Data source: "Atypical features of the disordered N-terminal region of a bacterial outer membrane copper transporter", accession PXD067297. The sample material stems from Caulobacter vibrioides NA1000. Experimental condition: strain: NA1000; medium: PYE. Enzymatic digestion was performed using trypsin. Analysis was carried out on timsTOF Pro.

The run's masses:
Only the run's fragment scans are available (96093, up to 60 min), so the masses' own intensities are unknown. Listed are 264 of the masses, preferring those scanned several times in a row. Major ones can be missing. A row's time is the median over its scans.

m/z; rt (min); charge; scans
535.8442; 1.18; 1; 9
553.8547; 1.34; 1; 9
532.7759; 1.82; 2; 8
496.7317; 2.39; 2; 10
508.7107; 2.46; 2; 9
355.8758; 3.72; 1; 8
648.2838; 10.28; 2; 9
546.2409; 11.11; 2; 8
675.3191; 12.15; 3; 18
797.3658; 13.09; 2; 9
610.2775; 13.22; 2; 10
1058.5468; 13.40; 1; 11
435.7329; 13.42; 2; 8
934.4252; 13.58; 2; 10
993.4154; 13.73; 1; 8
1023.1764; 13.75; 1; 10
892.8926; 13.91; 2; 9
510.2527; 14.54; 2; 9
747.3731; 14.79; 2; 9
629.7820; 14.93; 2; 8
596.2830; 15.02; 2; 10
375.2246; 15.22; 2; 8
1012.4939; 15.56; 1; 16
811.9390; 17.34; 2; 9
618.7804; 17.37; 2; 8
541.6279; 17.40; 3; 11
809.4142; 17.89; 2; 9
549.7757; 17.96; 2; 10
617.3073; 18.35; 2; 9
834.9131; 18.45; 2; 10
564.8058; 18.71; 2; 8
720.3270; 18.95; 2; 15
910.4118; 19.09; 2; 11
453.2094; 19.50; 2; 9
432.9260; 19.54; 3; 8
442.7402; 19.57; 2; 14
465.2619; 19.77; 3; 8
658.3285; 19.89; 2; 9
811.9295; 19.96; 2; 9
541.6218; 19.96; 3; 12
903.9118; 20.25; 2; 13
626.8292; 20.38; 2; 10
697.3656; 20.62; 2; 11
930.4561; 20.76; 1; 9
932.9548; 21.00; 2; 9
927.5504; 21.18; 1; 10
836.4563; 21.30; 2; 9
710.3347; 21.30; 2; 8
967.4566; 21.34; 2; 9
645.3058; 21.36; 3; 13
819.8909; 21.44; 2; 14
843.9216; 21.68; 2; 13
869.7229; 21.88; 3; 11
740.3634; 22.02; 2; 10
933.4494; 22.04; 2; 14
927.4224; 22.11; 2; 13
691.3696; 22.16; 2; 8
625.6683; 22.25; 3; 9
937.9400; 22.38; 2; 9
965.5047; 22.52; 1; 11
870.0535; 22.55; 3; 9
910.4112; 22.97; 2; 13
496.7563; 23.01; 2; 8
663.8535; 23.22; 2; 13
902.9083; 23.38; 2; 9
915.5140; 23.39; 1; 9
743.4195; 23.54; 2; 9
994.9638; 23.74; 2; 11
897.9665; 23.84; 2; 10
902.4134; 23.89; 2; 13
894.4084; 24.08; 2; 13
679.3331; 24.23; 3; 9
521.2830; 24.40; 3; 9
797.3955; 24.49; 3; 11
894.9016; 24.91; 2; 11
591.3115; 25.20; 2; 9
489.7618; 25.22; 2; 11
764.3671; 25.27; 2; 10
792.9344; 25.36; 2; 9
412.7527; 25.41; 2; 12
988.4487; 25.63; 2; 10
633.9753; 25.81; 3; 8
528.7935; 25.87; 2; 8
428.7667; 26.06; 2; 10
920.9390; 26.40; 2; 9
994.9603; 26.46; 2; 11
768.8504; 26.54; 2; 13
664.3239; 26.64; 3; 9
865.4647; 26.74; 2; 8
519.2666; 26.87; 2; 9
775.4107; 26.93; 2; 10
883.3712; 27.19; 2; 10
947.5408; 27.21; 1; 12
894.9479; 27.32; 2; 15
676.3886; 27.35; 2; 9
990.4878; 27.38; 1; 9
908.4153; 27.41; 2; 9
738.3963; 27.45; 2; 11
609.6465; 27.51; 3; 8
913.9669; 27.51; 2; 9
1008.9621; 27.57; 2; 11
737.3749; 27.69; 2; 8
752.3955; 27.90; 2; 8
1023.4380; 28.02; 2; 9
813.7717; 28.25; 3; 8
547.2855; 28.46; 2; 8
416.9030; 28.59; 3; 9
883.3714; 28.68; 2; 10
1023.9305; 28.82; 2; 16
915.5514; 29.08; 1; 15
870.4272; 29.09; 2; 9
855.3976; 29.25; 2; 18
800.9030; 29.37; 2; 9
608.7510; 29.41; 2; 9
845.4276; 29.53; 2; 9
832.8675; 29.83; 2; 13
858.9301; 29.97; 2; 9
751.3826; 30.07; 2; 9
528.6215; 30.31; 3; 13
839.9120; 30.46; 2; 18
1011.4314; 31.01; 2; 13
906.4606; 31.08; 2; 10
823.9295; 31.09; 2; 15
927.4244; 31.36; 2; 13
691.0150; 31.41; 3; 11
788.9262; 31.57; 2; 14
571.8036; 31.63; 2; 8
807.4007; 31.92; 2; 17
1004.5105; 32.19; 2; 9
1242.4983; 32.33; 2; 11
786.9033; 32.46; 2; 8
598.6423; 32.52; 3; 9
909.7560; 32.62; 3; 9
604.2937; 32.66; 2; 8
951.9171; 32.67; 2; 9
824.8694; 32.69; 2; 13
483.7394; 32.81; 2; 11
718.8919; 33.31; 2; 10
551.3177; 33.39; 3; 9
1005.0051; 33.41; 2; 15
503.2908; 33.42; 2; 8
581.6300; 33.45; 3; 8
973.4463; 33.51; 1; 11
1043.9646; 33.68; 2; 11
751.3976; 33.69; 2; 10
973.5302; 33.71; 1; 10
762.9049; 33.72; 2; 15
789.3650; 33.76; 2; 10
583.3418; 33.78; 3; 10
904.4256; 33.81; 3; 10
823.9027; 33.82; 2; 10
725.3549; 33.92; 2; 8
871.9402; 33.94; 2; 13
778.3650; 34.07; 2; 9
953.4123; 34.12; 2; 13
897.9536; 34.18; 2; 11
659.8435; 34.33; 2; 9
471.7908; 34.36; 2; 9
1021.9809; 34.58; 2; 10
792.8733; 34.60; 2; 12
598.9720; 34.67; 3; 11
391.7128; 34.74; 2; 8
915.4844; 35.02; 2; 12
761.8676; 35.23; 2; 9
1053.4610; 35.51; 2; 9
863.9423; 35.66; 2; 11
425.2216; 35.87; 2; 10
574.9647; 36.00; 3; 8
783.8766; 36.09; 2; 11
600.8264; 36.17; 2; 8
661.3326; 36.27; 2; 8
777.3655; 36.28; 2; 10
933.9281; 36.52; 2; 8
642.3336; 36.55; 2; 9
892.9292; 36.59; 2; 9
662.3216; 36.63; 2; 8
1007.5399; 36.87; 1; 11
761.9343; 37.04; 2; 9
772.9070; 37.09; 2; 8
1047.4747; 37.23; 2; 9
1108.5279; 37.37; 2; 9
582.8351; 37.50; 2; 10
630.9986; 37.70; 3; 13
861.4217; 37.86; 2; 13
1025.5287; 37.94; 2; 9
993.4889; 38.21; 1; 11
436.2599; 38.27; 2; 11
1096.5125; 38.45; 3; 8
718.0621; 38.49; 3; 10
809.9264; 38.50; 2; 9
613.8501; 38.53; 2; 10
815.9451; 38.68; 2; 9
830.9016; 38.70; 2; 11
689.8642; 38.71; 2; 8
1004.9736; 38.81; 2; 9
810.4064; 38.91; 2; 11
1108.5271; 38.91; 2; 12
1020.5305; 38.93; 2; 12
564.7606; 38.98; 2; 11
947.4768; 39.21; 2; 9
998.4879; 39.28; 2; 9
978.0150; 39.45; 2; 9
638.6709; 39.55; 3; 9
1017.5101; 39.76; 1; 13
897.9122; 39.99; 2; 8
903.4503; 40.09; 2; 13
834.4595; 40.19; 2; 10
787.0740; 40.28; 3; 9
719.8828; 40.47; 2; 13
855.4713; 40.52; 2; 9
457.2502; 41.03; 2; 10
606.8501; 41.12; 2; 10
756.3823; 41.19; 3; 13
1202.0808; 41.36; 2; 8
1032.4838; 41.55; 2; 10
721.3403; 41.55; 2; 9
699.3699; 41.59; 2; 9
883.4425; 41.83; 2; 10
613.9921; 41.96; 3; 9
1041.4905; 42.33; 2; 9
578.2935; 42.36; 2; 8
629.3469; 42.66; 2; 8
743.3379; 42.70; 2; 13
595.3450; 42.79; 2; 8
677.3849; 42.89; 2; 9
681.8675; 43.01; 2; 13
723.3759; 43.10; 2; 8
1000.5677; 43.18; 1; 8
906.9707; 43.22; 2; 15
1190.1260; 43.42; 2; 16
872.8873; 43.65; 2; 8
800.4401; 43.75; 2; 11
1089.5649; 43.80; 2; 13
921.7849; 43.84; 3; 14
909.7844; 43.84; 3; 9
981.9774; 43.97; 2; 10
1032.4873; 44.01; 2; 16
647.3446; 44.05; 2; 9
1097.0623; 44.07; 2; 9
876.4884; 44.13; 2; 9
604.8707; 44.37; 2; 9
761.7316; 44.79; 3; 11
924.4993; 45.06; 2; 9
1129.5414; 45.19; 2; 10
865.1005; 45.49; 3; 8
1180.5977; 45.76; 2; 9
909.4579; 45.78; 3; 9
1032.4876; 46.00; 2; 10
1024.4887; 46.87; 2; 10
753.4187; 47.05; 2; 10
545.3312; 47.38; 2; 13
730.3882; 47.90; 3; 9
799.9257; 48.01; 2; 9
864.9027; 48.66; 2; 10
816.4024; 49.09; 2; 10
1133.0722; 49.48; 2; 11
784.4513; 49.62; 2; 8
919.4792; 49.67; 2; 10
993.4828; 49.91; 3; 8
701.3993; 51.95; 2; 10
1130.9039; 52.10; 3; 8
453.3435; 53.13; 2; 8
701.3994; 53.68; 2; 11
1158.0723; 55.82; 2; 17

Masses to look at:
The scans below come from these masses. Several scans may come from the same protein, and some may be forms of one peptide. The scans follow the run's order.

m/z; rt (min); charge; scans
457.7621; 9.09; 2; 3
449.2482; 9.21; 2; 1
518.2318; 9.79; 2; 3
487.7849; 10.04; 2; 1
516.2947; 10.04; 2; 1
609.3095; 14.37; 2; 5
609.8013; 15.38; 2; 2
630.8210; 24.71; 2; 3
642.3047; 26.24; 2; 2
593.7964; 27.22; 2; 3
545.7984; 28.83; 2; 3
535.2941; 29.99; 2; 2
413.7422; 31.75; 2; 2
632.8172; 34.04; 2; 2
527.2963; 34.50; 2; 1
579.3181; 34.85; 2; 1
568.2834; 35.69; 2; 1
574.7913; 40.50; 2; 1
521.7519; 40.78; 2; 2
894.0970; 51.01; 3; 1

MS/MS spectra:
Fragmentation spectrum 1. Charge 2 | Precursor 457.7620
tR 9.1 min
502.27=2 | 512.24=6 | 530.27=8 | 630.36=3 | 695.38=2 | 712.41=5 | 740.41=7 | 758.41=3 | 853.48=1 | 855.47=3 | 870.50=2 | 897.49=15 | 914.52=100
Fragment ions: 630.36 y6; 758.41 y7 +Q; 530.27 b5; 740.41 b7 +PI; 502.27 a5; 712.41 a7; 914.52 parent
Top candidate: RQTGSPIR, 0.90
From: Large ribosomal subunit protein uL30 (rpmD, B8H4F2)

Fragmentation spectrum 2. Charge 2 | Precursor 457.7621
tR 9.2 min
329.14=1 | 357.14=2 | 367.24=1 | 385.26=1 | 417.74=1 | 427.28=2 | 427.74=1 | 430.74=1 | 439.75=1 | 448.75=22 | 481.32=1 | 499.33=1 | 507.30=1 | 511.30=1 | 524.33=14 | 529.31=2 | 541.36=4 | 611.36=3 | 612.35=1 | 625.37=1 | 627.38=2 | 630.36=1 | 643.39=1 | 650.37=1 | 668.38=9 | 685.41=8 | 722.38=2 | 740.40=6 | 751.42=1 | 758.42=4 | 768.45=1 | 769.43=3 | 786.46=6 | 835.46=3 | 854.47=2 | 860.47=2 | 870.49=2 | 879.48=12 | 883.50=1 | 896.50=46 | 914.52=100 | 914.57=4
Fragment ions: 541.36 y4; 685.41 y6 +GS; 786.46 y7 +T; 740.40 b7; 427.28 y3-NH3; 524.33 y4-NH3; 611.36 y5-NH3; 668.38 y6-NH3; 768.45 y7-H2O; 769.43 y7-NH3; 357.14 b4-NH3; 722.38 b7-H2O; 448.75 parent-H2O++; 914.52 parent; 367.24 int. PIR
Top candidate: QTGSPIRR, 0.99
From: Large ribosomal subunit protein uL30 (rpmD, B8H4F2)

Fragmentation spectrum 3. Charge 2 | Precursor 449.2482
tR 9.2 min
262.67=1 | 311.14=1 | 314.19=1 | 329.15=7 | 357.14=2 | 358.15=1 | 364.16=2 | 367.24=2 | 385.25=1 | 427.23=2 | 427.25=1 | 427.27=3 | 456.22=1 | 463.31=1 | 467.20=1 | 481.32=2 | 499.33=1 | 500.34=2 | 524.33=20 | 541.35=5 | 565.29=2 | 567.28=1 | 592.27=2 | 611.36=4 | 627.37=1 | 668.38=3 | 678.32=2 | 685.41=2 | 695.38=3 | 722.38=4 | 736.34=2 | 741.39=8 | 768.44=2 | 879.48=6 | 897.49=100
Fragment ions: 541.35 y4; 685.41 y6 +GS; 357.14 b4; 567.28 b6 +PI; 314.19 y2-NH3; 427.27 y3-NH3; 524.33 y4-NH3; 262.67 y4-NH3++; 611.36 y5-NH3; 668.38 y6-NH3; 768.44 y7-H2O; 329.15 a4; 897.49 parent
Top candidate: [Gln->pyro-Glu]-QTGSPIRR, 0.90
From: Large ribosomal subunit protein uL30 (rpmD, B8H4F2)

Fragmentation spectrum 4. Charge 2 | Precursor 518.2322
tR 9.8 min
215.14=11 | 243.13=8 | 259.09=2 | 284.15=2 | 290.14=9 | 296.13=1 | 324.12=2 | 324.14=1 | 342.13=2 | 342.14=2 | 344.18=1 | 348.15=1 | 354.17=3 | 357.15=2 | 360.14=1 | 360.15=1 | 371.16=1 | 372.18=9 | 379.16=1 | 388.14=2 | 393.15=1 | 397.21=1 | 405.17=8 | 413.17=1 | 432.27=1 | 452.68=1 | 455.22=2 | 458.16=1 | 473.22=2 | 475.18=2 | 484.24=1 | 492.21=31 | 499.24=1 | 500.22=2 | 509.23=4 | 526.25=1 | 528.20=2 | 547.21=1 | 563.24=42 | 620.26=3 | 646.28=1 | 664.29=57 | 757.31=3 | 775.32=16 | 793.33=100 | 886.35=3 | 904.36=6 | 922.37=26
Fragment ions: 290.14 y2 +DR; 405.17 y3 +D; 492.21 y4 +S; 563.24 y5 +A; 664.29 y6 +T; 793.33 y7 +E; 922.37 y8 +E; 243.13 b2 +LE; 372.18 b3 +E; 473.22 b4 +T; 388.14 y3-NH3; 475.18 y4-NH3; 646.28 y6-H2O; 775.32 y7-H2O; 904.36 y8-H2O; 452.68 y8-H2O++; 354.17 b3-H2O; 455.22 b4-H2O; 526.25 b5-H2O; 215.14 a2; 344.18 a3; 509.23 parent-H2O++; 259.09 int. EE; 360.14 int. EET
Top candidate: LEETASDDR, 0.99
From: dITP/XTP pyrophosphatase (CC_0146, Q9ABS4)

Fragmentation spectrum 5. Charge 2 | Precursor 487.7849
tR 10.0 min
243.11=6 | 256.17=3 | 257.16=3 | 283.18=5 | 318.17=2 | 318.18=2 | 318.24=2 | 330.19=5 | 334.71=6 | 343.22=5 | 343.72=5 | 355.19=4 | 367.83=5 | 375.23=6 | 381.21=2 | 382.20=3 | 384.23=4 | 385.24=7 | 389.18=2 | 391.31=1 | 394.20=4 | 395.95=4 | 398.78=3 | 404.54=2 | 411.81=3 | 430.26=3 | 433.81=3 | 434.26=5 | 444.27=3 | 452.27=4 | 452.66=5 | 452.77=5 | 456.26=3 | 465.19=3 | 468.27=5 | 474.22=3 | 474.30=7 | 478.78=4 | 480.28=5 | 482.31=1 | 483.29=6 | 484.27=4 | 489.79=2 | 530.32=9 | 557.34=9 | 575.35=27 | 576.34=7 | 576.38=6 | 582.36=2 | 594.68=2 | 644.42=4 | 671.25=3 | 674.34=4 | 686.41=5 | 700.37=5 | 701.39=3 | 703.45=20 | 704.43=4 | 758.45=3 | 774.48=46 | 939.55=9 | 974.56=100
Fragment ions: 375.23 y3 +TVR; 474.30 y4 +V; 575.35 y5 +T; 703.45 y6 +K; 774.48 y7 +A; 452.27 y8++ +E; 701.39 b7; 257.16 y2-NH3; 557.34 y5-H2O; 686.41 y6-NH3; 343.22 y6-H2O++; 382.20 b4-H2O; 478.78 parent-H2O++; 974.56 parent
Top candidate: AEAKTVTVR, 0.99
From: Large ribosomal subunit protein uL30 (rpmD, B8H4F2)

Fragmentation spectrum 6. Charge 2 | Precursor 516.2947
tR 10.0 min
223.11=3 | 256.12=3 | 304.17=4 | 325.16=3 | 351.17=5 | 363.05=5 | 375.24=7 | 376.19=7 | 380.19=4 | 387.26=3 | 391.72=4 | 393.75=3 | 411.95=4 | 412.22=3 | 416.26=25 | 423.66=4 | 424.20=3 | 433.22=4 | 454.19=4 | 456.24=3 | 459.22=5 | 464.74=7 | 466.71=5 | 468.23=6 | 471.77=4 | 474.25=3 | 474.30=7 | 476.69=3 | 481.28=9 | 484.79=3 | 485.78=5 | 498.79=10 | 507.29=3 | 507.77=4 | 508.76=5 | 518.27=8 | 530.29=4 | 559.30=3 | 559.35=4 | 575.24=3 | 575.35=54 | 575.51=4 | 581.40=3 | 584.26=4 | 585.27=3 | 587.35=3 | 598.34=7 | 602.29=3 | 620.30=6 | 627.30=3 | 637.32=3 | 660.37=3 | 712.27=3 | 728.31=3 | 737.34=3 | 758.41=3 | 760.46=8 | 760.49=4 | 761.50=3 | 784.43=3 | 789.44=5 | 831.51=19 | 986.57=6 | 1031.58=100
Against scan 5, this peptide measures about 57.02 Da heavier. The peaks in common include scan 5's y3, y4 and y5. Shifted by that mass: that scan's b7 to 758.41, y6 to 760.46, y7 to 831.51.
Fragment ions: 375.24 y3 +TVR; 474.30 y4 +V; 575.35 y5 +T; 760.46 y6 +K[Carbamidomethyl]; 831.51 y7 +A; 416.26 y7++; 758.41 b7; 471.77 y8-H2O++; 507.29 parent-H2O++; 1031.58 parent
Top candidate: AEAK[Carbamidomethyl]TVTVR, 0.75; alternatively anything else, 0.25
From: Large ribosomal subunit protein uL30 (rpmD, B8H4F2), if the peptide is right

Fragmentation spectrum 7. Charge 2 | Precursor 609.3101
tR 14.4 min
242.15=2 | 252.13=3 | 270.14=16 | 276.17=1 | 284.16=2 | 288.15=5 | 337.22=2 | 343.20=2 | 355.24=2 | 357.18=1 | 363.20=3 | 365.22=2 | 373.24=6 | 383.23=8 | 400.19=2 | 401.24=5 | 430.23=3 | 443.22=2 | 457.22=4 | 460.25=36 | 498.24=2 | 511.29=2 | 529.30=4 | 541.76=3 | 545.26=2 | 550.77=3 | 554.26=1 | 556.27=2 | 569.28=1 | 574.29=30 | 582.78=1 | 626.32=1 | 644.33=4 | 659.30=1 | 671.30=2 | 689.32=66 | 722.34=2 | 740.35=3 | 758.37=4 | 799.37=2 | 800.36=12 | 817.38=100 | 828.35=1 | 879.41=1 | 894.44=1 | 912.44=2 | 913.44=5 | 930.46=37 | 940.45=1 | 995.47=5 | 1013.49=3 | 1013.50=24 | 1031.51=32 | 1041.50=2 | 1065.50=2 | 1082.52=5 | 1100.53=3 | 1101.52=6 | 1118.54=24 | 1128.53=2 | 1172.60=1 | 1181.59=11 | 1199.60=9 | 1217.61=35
Fragment ions: 276.17 y2 +TR; 363.20 y3 +S; 460.25 y4 +P; 574.29 y5 +N; 689.32 y6 +D; 817.38 y7 +Q; 930.46 y8 +L; 1031.51 y9 +T; 1118.54 y10 +S; 288.15 b3 +VST; 401.24 b4 +L; 529.30 b5 +Q; 644.33 b6 +D; 758.37 b7 +N; 443.22 y4-NH3; 799.37 y7-H2O; 800.36 y7-NH3; 400.19 y7-H2O++; 913.44 y8-NH3; 457.22 y8-NH3++; 1013.50 y9-H2O; 1100.53 y10-H2O; 1101.52 y10-NH3; 550.77 y10-H2O++; 270.14 b3-H2O; 383.23 b4-H2O; 511.29 b5-H2O; 626.32 b6-H2O; 373.24 a4; 1217.61 parent; 242.15 int. LQ; 343.20 int. TLQ; 357.18 int. LQD; 430.23 int. STLQ
Top candidate: VSTLQDNPSTR, 0.99
From: Large ribosomal subunit protein uL30 (rpmD, B8H4F2)

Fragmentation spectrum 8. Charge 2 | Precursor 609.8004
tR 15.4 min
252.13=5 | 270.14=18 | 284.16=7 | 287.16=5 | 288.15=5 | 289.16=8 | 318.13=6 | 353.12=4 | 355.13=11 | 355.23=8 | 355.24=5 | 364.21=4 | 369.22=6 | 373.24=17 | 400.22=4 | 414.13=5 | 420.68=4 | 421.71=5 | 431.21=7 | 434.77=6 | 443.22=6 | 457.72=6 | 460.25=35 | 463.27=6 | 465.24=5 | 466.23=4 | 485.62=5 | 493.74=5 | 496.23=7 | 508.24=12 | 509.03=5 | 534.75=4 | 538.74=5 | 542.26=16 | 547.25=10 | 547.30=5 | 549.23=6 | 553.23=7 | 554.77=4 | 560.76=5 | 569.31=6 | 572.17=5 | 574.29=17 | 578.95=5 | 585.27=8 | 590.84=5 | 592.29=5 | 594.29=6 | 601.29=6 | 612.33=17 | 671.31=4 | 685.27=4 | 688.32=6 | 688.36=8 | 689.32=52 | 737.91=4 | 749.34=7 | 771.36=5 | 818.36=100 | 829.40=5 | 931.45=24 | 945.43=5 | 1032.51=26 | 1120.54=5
Against scan 7, this peptide measures about 0.98 Da heavier. Shared peaks include that scan's b3, y4, y5 and y6. Moved by the same mass: that scan's y7 to 818.36, y8 to 931.45, y9 to 1032.51.
Fragment ions: 460.25 y4; 574.29 y5 +N; 689.32 y6 +D; 818.36 y7 +Q[Deamidated]; 931.45 y8 +L; 466.23 y8++; 1032.51 y9 +T; 288.15 b3 +VST; 443.22 y4-NH3; 671.31 y6-H2O; 508.24 y9-NH3++; 270.14 b3-H2O; 601.29 parent-NH3++; 431.21 int. STLQ[Deamidated]
Top candidate: VSTLQ[Deamidated]DNPSTR, 0.99
From: Large ribosomal subunit protein uL30 (rpmD, B8H4F2)

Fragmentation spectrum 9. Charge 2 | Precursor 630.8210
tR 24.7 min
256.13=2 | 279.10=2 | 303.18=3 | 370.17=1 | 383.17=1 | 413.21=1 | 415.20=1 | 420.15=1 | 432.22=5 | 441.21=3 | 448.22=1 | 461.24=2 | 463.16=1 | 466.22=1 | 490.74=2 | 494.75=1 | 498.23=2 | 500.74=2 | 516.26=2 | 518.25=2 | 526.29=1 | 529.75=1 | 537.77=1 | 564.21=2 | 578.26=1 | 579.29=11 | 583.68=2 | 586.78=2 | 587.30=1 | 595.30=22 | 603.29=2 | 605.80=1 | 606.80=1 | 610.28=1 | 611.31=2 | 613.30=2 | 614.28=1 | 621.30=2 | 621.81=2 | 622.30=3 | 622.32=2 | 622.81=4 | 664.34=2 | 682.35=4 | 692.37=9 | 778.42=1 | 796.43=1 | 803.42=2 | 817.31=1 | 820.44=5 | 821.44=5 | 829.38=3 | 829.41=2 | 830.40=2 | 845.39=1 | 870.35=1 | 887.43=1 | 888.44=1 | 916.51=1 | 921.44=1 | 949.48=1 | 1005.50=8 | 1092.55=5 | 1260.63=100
Fragment ions: 303.18 y2 +QR; 432.22 y3 +E; 579.29 y4 +F; 692.37 y5 +L; 820.44 y6 +Q; 1005.50 y8 +GQ; 1092.55 y9 +S; 595.30 y10++ +P; 256.13 b3 +APS; 441.21 b5 +GQ; 682.35 b7 +QL; 829.41 b8 +F; 415.20 y3-NH3; 494.75 y8-NH3++; 537.77 y9-H2O++; 586.78 y10-NH3++; 664.34 b7-H2O; 621.81 parent-H2O++; 622.30 parent-NH3++; 1260.63 parent; 370.17 int. PSGQ; 498.23 int. PSGQQ; 611.31 int. PSGQQL
Top candidate: APSGQQLFEQR, 0.99
From: Cytochrome c (CCNA_01704, A0A0H3CA31)

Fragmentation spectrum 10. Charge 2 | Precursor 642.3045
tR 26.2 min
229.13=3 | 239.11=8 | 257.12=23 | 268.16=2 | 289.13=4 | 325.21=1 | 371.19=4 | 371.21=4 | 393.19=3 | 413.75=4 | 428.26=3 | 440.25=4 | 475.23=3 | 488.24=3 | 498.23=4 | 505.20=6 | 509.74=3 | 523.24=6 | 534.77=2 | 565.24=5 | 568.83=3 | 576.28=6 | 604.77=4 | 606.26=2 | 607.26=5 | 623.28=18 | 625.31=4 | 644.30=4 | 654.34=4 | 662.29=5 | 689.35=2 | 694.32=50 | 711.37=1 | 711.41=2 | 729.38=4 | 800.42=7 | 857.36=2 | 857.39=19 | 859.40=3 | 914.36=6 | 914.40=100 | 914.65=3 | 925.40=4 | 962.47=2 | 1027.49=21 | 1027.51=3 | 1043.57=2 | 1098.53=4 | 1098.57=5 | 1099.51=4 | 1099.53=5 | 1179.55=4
Fragment ions: 393.19 y3 +SMR; 623.28 y5 +TE; 694.32 y6 +A; 857.39 y7 +Y; 914.40 y8 +G; 1027.49 y9 +L; 1098.53 y10 +A; 257.12 b3 +NAA; 289.13 y2-NH3; 606.26 y5-NH3; 576.28 y11-H2O++; 239.11 b3-H2O; 644.30 b7-NH3; 229.13 a3
Top candidate: NAALGYATESMR, 0.99
From: Regulator of CtrA degradation RcdA (rcdA, A0A0H3CD07)

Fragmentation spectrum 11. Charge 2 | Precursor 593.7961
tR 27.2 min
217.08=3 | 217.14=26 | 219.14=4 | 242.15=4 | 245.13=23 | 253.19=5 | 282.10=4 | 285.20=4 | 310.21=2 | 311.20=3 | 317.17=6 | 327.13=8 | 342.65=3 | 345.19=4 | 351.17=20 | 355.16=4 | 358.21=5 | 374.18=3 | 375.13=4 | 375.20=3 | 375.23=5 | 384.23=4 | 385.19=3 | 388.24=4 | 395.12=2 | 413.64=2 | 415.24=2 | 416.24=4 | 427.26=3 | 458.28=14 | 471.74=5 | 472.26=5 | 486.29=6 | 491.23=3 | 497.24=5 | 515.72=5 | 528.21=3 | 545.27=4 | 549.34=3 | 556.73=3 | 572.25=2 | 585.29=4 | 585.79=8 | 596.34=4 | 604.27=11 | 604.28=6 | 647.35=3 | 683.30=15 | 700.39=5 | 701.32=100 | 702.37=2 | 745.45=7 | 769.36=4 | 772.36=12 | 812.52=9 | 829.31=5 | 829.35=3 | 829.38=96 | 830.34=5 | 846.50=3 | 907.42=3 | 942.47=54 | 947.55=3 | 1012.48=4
Fragment ions: 375.20 y3 +AER; 604.27 y5 +ND; 701.32 y6 +P; 351.17 y6++; 772.36 y7 +A; 829.38 y8 +G; 942.47 y9 +L; 471.74 y9++; 245.13 b2 +ML; 358.21 b3 +L; 415.24 b4 +G; 1012.48 b10; 683.30 y6-H2O; 342.65 y6-NH3++; 217.14 a2; 585.29 parent-NH3++; 242.15 int. LGA; 327.13 int. PND
Top candidate: MLLGAPNDAER, 0.99
From: Cytochrome c (CCNA_01704, A0A0H3CA31)

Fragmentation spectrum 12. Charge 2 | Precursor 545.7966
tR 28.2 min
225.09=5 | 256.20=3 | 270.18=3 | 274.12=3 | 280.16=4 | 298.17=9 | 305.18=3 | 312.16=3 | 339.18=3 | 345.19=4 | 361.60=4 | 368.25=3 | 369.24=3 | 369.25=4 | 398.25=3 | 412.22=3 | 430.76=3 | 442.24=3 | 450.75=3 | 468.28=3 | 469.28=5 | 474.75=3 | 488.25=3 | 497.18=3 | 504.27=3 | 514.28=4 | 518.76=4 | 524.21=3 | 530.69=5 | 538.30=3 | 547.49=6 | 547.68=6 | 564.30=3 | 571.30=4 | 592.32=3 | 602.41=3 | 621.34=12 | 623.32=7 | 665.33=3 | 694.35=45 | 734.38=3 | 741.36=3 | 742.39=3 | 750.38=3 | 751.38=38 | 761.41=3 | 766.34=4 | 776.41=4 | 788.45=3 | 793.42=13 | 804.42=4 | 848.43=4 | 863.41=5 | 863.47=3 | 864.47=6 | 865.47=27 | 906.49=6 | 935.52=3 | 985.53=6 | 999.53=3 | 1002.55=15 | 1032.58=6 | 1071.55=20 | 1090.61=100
Fragment ions: 623.32 y5; 312.16 y5++; 694.35 y6 +A; 793.42 y7 +V; 906.49 y8 +L; 298.17 b3 +SPL; 468.28 b5 +VA; 985.53 y9-H2O; 280.16 b3-H2O; 270.18 a3
Top candidate: SPLVAFNSQK, 0.90
From: YdhG-like domain-containing protein (CCNA_01383, A0A0H3C780)

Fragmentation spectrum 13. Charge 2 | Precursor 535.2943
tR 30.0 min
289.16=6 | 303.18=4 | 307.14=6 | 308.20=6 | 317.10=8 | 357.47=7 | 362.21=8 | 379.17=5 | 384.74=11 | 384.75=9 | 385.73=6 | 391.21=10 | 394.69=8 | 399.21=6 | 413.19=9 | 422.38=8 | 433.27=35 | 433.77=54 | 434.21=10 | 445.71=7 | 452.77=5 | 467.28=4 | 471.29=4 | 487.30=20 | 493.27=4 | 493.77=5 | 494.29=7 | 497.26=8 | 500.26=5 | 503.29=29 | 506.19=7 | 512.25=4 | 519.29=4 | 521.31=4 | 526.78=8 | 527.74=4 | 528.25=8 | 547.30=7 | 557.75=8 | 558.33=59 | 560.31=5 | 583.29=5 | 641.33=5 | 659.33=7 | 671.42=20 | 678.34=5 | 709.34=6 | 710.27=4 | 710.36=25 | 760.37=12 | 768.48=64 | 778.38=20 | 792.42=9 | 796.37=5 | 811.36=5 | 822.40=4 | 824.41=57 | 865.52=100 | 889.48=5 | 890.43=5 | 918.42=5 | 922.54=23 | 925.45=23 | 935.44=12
Fragment ions: 487.30 y5; 558.33 y6 +A; 671.42 y7 +L; 768.48 y8 +P; 384.74 y8++; 865.52 y9 +P; 433.27 y9++; 922.54 y10 +G; 512.25 b5; 583.29 b6 +A; 519.29 b6-CH4SO; 503.29 parent-CH4SO++; 526.78 parent-NH3++; 308.20 int. PPL
Top candidate: M[Oxidation]GPPLAGVVGR, 0.99
From: Cytochrome c (CCNA_01704, A0A0H3CA31)

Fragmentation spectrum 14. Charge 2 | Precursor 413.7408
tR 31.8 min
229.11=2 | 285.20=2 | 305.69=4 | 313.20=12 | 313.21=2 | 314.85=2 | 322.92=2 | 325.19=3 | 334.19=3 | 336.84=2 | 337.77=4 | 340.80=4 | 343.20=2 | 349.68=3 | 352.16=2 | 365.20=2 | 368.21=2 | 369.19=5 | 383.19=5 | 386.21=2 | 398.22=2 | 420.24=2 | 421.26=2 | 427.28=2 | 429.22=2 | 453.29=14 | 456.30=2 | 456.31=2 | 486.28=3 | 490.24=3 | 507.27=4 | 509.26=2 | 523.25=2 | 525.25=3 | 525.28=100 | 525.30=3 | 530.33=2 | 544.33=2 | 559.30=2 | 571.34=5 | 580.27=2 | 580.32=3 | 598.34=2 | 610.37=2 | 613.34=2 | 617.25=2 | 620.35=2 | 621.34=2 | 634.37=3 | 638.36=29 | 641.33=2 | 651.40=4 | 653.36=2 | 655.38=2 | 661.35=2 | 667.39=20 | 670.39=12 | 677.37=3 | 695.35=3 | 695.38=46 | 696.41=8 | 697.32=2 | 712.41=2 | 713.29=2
Fragment ions: none
Top candidate: none found

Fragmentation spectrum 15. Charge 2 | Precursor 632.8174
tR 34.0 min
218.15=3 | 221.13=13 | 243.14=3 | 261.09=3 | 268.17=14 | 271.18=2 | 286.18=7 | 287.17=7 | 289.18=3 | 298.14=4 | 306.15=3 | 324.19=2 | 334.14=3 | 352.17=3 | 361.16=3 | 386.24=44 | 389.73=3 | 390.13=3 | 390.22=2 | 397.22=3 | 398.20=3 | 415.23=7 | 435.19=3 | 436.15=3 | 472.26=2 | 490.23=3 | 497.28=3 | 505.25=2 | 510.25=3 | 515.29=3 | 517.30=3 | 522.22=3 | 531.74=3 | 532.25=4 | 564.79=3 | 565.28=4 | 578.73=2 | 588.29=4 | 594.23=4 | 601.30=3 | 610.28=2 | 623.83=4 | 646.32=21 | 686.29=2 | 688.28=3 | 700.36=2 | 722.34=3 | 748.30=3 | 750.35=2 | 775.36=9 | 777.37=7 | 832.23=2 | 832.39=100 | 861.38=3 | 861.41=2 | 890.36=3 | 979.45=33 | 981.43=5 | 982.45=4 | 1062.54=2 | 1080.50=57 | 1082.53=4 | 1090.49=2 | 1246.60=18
Fragment ions: 218.15 y2 +AK; 289.18 y3 +A; 386.24 y4 +P; 515.29 y5 +E; 646.32 y6 +M; 775.36 y7 +E; 832.39 y8 +G; 979.45 y9 +F; 490.23 y9++; 1080.50 y10 +T; 286.18 b3 +ALT; 750.35 b7; 271.18 y3-H2O; 497.28 y5-H2O; 531.74 y10-H2O++; 588.29 y11-H2O++; 268.17 b3-H2O; 415.23 b4-H2O; 472.26 b5-H2O; 601.30 b6-H2O; 861.38 b8-H2O; 261.09 int. EM; 390.13 int. EME; 435.19 int. TFGE
Top candidate: ALTFGEMEPAAK, 0.99
From: dITP/XTP pyrophosphatase (CC_0146, Q9ABS4)

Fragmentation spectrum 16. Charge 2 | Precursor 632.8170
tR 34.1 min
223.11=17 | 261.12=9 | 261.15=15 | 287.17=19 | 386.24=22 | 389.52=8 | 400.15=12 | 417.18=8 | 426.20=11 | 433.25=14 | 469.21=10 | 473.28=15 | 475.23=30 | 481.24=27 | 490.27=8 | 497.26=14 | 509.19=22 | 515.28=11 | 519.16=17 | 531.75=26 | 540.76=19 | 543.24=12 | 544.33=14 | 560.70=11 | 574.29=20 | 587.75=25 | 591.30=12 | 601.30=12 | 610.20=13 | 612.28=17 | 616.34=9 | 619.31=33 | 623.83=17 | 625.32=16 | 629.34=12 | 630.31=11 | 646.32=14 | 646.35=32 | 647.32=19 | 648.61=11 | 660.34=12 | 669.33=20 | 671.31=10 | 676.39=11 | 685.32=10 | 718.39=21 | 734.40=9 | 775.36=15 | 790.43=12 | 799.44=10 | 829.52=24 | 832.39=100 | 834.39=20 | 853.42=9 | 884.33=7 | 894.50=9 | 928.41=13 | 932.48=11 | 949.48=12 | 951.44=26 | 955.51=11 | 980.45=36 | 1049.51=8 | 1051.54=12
The same precursor as scan 15 and at about the same time. Shared peaks include scan 15's y4, y5, y6, y7 and y8.
Fragment ions: 386.24 y4; 515.28 y5 +E; 646.32 y6 +M; 775.36 y7 +E; 832.39 y8 +G; 540.76 y10++ +TF; 433.25 b4; 490.27 b5 +G; 619.31 b6 +E; 481.24 y9-H2O++; 531.75 y10-H2O++; 601.30 b6-H2O
Top candidate: ALTFGEMEPAAK, 0.99
From: dITP/XTP pyrophosphatase (CC_0146, Q9ABS4)

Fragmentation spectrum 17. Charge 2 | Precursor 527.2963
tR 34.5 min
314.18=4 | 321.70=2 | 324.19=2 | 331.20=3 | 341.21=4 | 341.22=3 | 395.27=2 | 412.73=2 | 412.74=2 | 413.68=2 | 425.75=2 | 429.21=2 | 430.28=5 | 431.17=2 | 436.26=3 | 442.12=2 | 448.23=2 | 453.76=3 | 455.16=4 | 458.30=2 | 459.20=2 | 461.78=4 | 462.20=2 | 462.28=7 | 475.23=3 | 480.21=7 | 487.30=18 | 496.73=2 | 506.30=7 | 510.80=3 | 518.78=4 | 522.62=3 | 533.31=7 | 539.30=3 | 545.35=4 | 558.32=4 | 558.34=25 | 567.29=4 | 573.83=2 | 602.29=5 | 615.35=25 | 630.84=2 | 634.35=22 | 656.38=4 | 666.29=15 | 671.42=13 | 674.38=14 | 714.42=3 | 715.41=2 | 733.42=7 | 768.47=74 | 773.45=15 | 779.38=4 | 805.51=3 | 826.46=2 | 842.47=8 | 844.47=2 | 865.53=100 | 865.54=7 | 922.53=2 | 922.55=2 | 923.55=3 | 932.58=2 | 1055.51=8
Compared with scan 13, the neutral mass is about 16.00 Da lighter. Recurring here: that scan's y5, y6, y7, y8, y9 and y10. Moved by the same mass: that scan's b6 to 567.29.
Fragment ions: 331.20 y3 +VGR; 430.28 y4 +V; 487.30 y5 +G; 558.34 y6 +A; 671.42 y7 +L; 768.47 y8 +P; 865.53 y9 +P; 922.55 y10 +G; 461.78 y10++; 567.29 b6; 314.18 y3-NH3; 539.30 a6; 518.78 parent-NH3++; 436.26 int. PPLAG
Top candidate: MGPPLAGVVGR, 0.99
From: Cytochrome c (CCNA_01704, A0A0H3CA31)
Further peaks fit a co-eluting peptide: VLQVPTLER, charge 2, m/z 527.82; its peaks: 341.22 b3; 615.35 y5; 714.42 y6; 842.47 y7

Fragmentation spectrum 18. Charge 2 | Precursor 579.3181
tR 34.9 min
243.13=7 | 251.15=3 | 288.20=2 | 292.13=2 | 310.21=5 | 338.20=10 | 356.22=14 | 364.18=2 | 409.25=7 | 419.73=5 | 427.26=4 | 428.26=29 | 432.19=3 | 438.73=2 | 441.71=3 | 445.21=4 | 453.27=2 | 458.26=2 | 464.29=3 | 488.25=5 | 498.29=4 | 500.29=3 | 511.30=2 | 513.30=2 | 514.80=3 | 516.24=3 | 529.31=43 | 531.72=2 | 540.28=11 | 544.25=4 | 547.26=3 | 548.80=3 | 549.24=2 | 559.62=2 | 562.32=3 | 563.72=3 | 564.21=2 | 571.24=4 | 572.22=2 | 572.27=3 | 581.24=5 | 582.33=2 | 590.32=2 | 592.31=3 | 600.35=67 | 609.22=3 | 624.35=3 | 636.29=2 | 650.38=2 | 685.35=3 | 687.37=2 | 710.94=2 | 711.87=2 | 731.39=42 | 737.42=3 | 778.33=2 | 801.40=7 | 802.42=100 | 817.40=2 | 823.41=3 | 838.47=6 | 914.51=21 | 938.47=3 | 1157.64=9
Fragment ions: 428.26 y4; 529.31 y5 +T; 600.35 y6 +A; 731.39 y7 +M; 802.42 y8 +A; 458.26 y9++ +I; 514.80 y10++ +L; 243.13 b2 +EL; 356.22 b3 +I; 427.26 b4 +A; 511.30 y5-H2O; 582.33 y6-H2O; 338.20 b3-H2O; 409.25 b4-H2O; 540.28 b5-H2O; 1157.64 parent
Top candidate: ELIAMATPGVR, 0.99
From: Capsular polysaccharide biosynthesis protein (CCNA_01924, A0A0H3C935)

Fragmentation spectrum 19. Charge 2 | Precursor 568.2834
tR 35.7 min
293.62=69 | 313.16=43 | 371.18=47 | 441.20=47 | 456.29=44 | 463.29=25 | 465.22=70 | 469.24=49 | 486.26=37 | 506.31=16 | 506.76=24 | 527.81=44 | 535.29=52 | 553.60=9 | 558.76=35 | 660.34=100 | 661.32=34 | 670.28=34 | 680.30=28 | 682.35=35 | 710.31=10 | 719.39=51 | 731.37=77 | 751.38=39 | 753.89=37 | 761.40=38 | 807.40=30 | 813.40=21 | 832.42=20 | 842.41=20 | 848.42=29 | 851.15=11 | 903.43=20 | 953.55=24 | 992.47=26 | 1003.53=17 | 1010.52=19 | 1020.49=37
Fragment ions: none
Top candidate: unassigned

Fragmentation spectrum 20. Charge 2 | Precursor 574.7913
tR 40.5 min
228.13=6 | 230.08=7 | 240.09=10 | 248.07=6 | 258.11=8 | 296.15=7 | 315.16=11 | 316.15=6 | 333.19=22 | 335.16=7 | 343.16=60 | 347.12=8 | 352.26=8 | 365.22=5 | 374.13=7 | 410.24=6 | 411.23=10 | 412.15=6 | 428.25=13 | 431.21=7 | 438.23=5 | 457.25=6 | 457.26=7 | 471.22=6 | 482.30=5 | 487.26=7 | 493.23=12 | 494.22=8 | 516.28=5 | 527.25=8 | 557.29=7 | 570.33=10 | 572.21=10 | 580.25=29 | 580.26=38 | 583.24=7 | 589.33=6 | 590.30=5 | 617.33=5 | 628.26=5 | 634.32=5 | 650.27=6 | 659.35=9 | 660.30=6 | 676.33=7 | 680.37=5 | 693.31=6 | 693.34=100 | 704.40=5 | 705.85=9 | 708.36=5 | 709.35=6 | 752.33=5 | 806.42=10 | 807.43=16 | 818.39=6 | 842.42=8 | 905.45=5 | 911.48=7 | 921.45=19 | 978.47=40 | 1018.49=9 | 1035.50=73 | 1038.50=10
Fragment ions: 333.19 y2 +WK; 493.23 y3 +C[Carbamidomethyl]; 580.26 y4 +S; 693.34 y5 +L; 806.42 y6 +I; 921.45 y7 +D; 978.47 y8 +G; 1035.50 y9 +G; 343.16 b4; 438.23 b5-H2O; 230.08 int. GGD; 347.12 int. C[Carbamidomethyl]W
Top candidate: LGGDILSC[Carbamidomethyl]WK, 0.99
From: Ferritin superfamily protein (CCNA_00592, A0A0H3C532)

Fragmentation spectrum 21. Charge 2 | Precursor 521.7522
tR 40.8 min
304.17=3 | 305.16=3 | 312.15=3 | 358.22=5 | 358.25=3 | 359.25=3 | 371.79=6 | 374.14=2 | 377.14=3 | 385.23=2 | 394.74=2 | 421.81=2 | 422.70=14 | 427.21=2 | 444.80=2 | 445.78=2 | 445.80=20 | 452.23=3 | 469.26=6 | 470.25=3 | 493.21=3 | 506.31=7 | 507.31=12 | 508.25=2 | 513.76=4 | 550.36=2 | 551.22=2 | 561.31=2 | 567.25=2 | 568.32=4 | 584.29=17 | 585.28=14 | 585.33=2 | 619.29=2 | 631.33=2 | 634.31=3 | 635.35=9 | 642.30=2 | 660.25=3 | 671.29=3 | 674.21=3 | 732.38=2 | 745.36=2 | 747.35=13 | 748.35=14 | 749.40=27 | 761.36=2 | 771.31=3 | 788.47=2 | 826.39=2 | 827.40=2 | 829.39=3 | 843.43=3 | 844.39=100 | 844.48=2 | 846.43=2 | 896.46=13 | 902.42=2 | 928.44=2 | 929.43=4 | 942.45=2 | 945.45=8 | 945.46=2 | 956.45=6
Fragment ions: none
Top candidate: no confident match

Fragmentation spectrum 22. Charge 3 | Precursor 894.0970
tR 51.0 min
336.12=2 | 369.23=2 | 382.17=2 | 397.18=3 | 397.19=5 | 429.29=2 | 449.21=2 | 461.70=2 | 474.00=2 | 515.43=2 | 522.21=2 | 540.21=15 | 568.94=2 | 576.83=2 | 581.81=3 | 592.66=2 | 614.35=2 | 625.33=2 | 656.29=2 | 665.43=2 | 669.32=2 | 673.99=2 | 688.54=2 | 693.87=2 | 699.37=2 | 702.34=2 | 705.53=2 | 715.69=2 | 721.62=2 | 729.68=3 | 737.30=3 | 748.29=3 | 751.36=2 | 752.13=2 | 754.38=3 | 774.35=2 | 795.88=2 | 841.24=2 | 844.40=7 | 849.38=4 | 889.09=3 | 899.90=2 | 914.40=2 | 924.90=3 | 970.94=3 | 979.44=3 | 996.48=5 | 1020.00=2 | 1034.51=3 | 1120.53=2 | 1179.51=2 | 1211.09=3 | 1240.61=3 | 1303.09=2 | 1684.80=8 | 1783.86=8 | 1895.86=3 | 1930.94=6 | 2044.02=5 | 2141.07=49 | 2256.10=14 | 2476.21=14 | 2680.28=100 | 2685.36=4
Fragment ions: 979.44 y9; 1684.80 y16; 1783.86 y17 +V; 1930.94 y18 +F; 2044.02 y19 +I; 2141.07 y20 +P; 2256.10 y21 +D; 2476.21 y23 +GY; 540.21 b5; 996.48 b9; 2680.28 parent; 336.12 int. GYD
Top candidate: GFGYDPIFVPEGHALTFGEMEPAAK, 0.90
From: dITP/XTP pyrophosphatase (CC_0146, Q9ABS4)

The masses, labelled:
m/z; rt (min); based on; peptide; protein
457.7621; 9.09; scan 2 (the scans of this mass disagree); QTGSPIRR; rpmD
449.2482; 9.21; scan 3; [Gln->pyro-Glu]-QTGSPIRR; rpmD
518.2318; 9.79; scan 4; LEETASDDR; CC_0146
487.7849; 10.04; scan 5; AEAKTVTVR; rpmD
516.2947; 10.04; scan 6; AEAK[Carbamidomethyl]TVTVR (uncertain); rpmD, if the peptide is right
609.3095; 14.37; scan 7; VSTLQDNPSTR; rpmD
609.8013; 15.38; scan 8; VSTLQ[Deamidated]DNPSTR; rpmD
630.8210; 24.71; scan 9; APSGQQLFEQR; Cytochrome c (A0A0H3CA31)
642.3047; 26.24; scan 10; NAALGYATESMR; rcdA
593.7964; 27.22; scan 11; MLLGAPNDAER; Cytochrome c (A0A0H3CA31)
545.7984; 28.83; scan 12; SPLVAFNSQK; YdhG-like domain-containing protein (A0A0H3C780)
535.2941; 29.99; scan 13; M[Oxidation]GPPLAGVVGR; Cytochrome c (A0A0H3CA31)
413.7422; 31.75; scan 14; unlabelled; -
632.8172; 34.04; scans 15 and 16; ALTFGEMEPAAK; CC_0146
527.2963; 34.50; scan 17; MGPPLAGVVGR; Cytochrome c (A0A0H3CA31)
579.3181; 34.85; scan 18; ELIAMATPGVR; Capsular polysaccharide biosynthesis protein (A0A0H3C935)
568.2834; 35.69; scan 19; unlabelled; -
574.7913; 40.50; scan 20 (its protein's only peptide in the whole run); LGGDILSC[Carbamidomethyl]WK; Ferritin superfamily protein (A0A0H3C532) (rests on one peptide)
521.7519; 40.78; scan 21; unlabelled; -
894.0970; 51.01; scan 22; GFGYDPIFVPEGHALTFGEMEPAAK; CC_0146

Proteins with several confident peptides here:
- Scans 1, 2, 3, 5, 7 and 8: 4 peptides of Large ribosomal subunit protein uL30 (rpmD, B8H4F2). These scans cover residues 2-18 and 37-47 of its 61 residues. Scan 6 may belong here too.
- Scans 4, 15, 16 and 22: 3 peptides of dITP/XTP pyrophosphatase (CC_0146, Q9ABS4). These scans cover residues 106-114 and 151-175 of its 194 residues.
- Scans 9, 11, 13 and 17: 3 peptides of Cytochrome c (CCNA_01704, A0A0H3CA31). These scans cover residues 22-32, 46-56 and 98-108 of its 120 residues.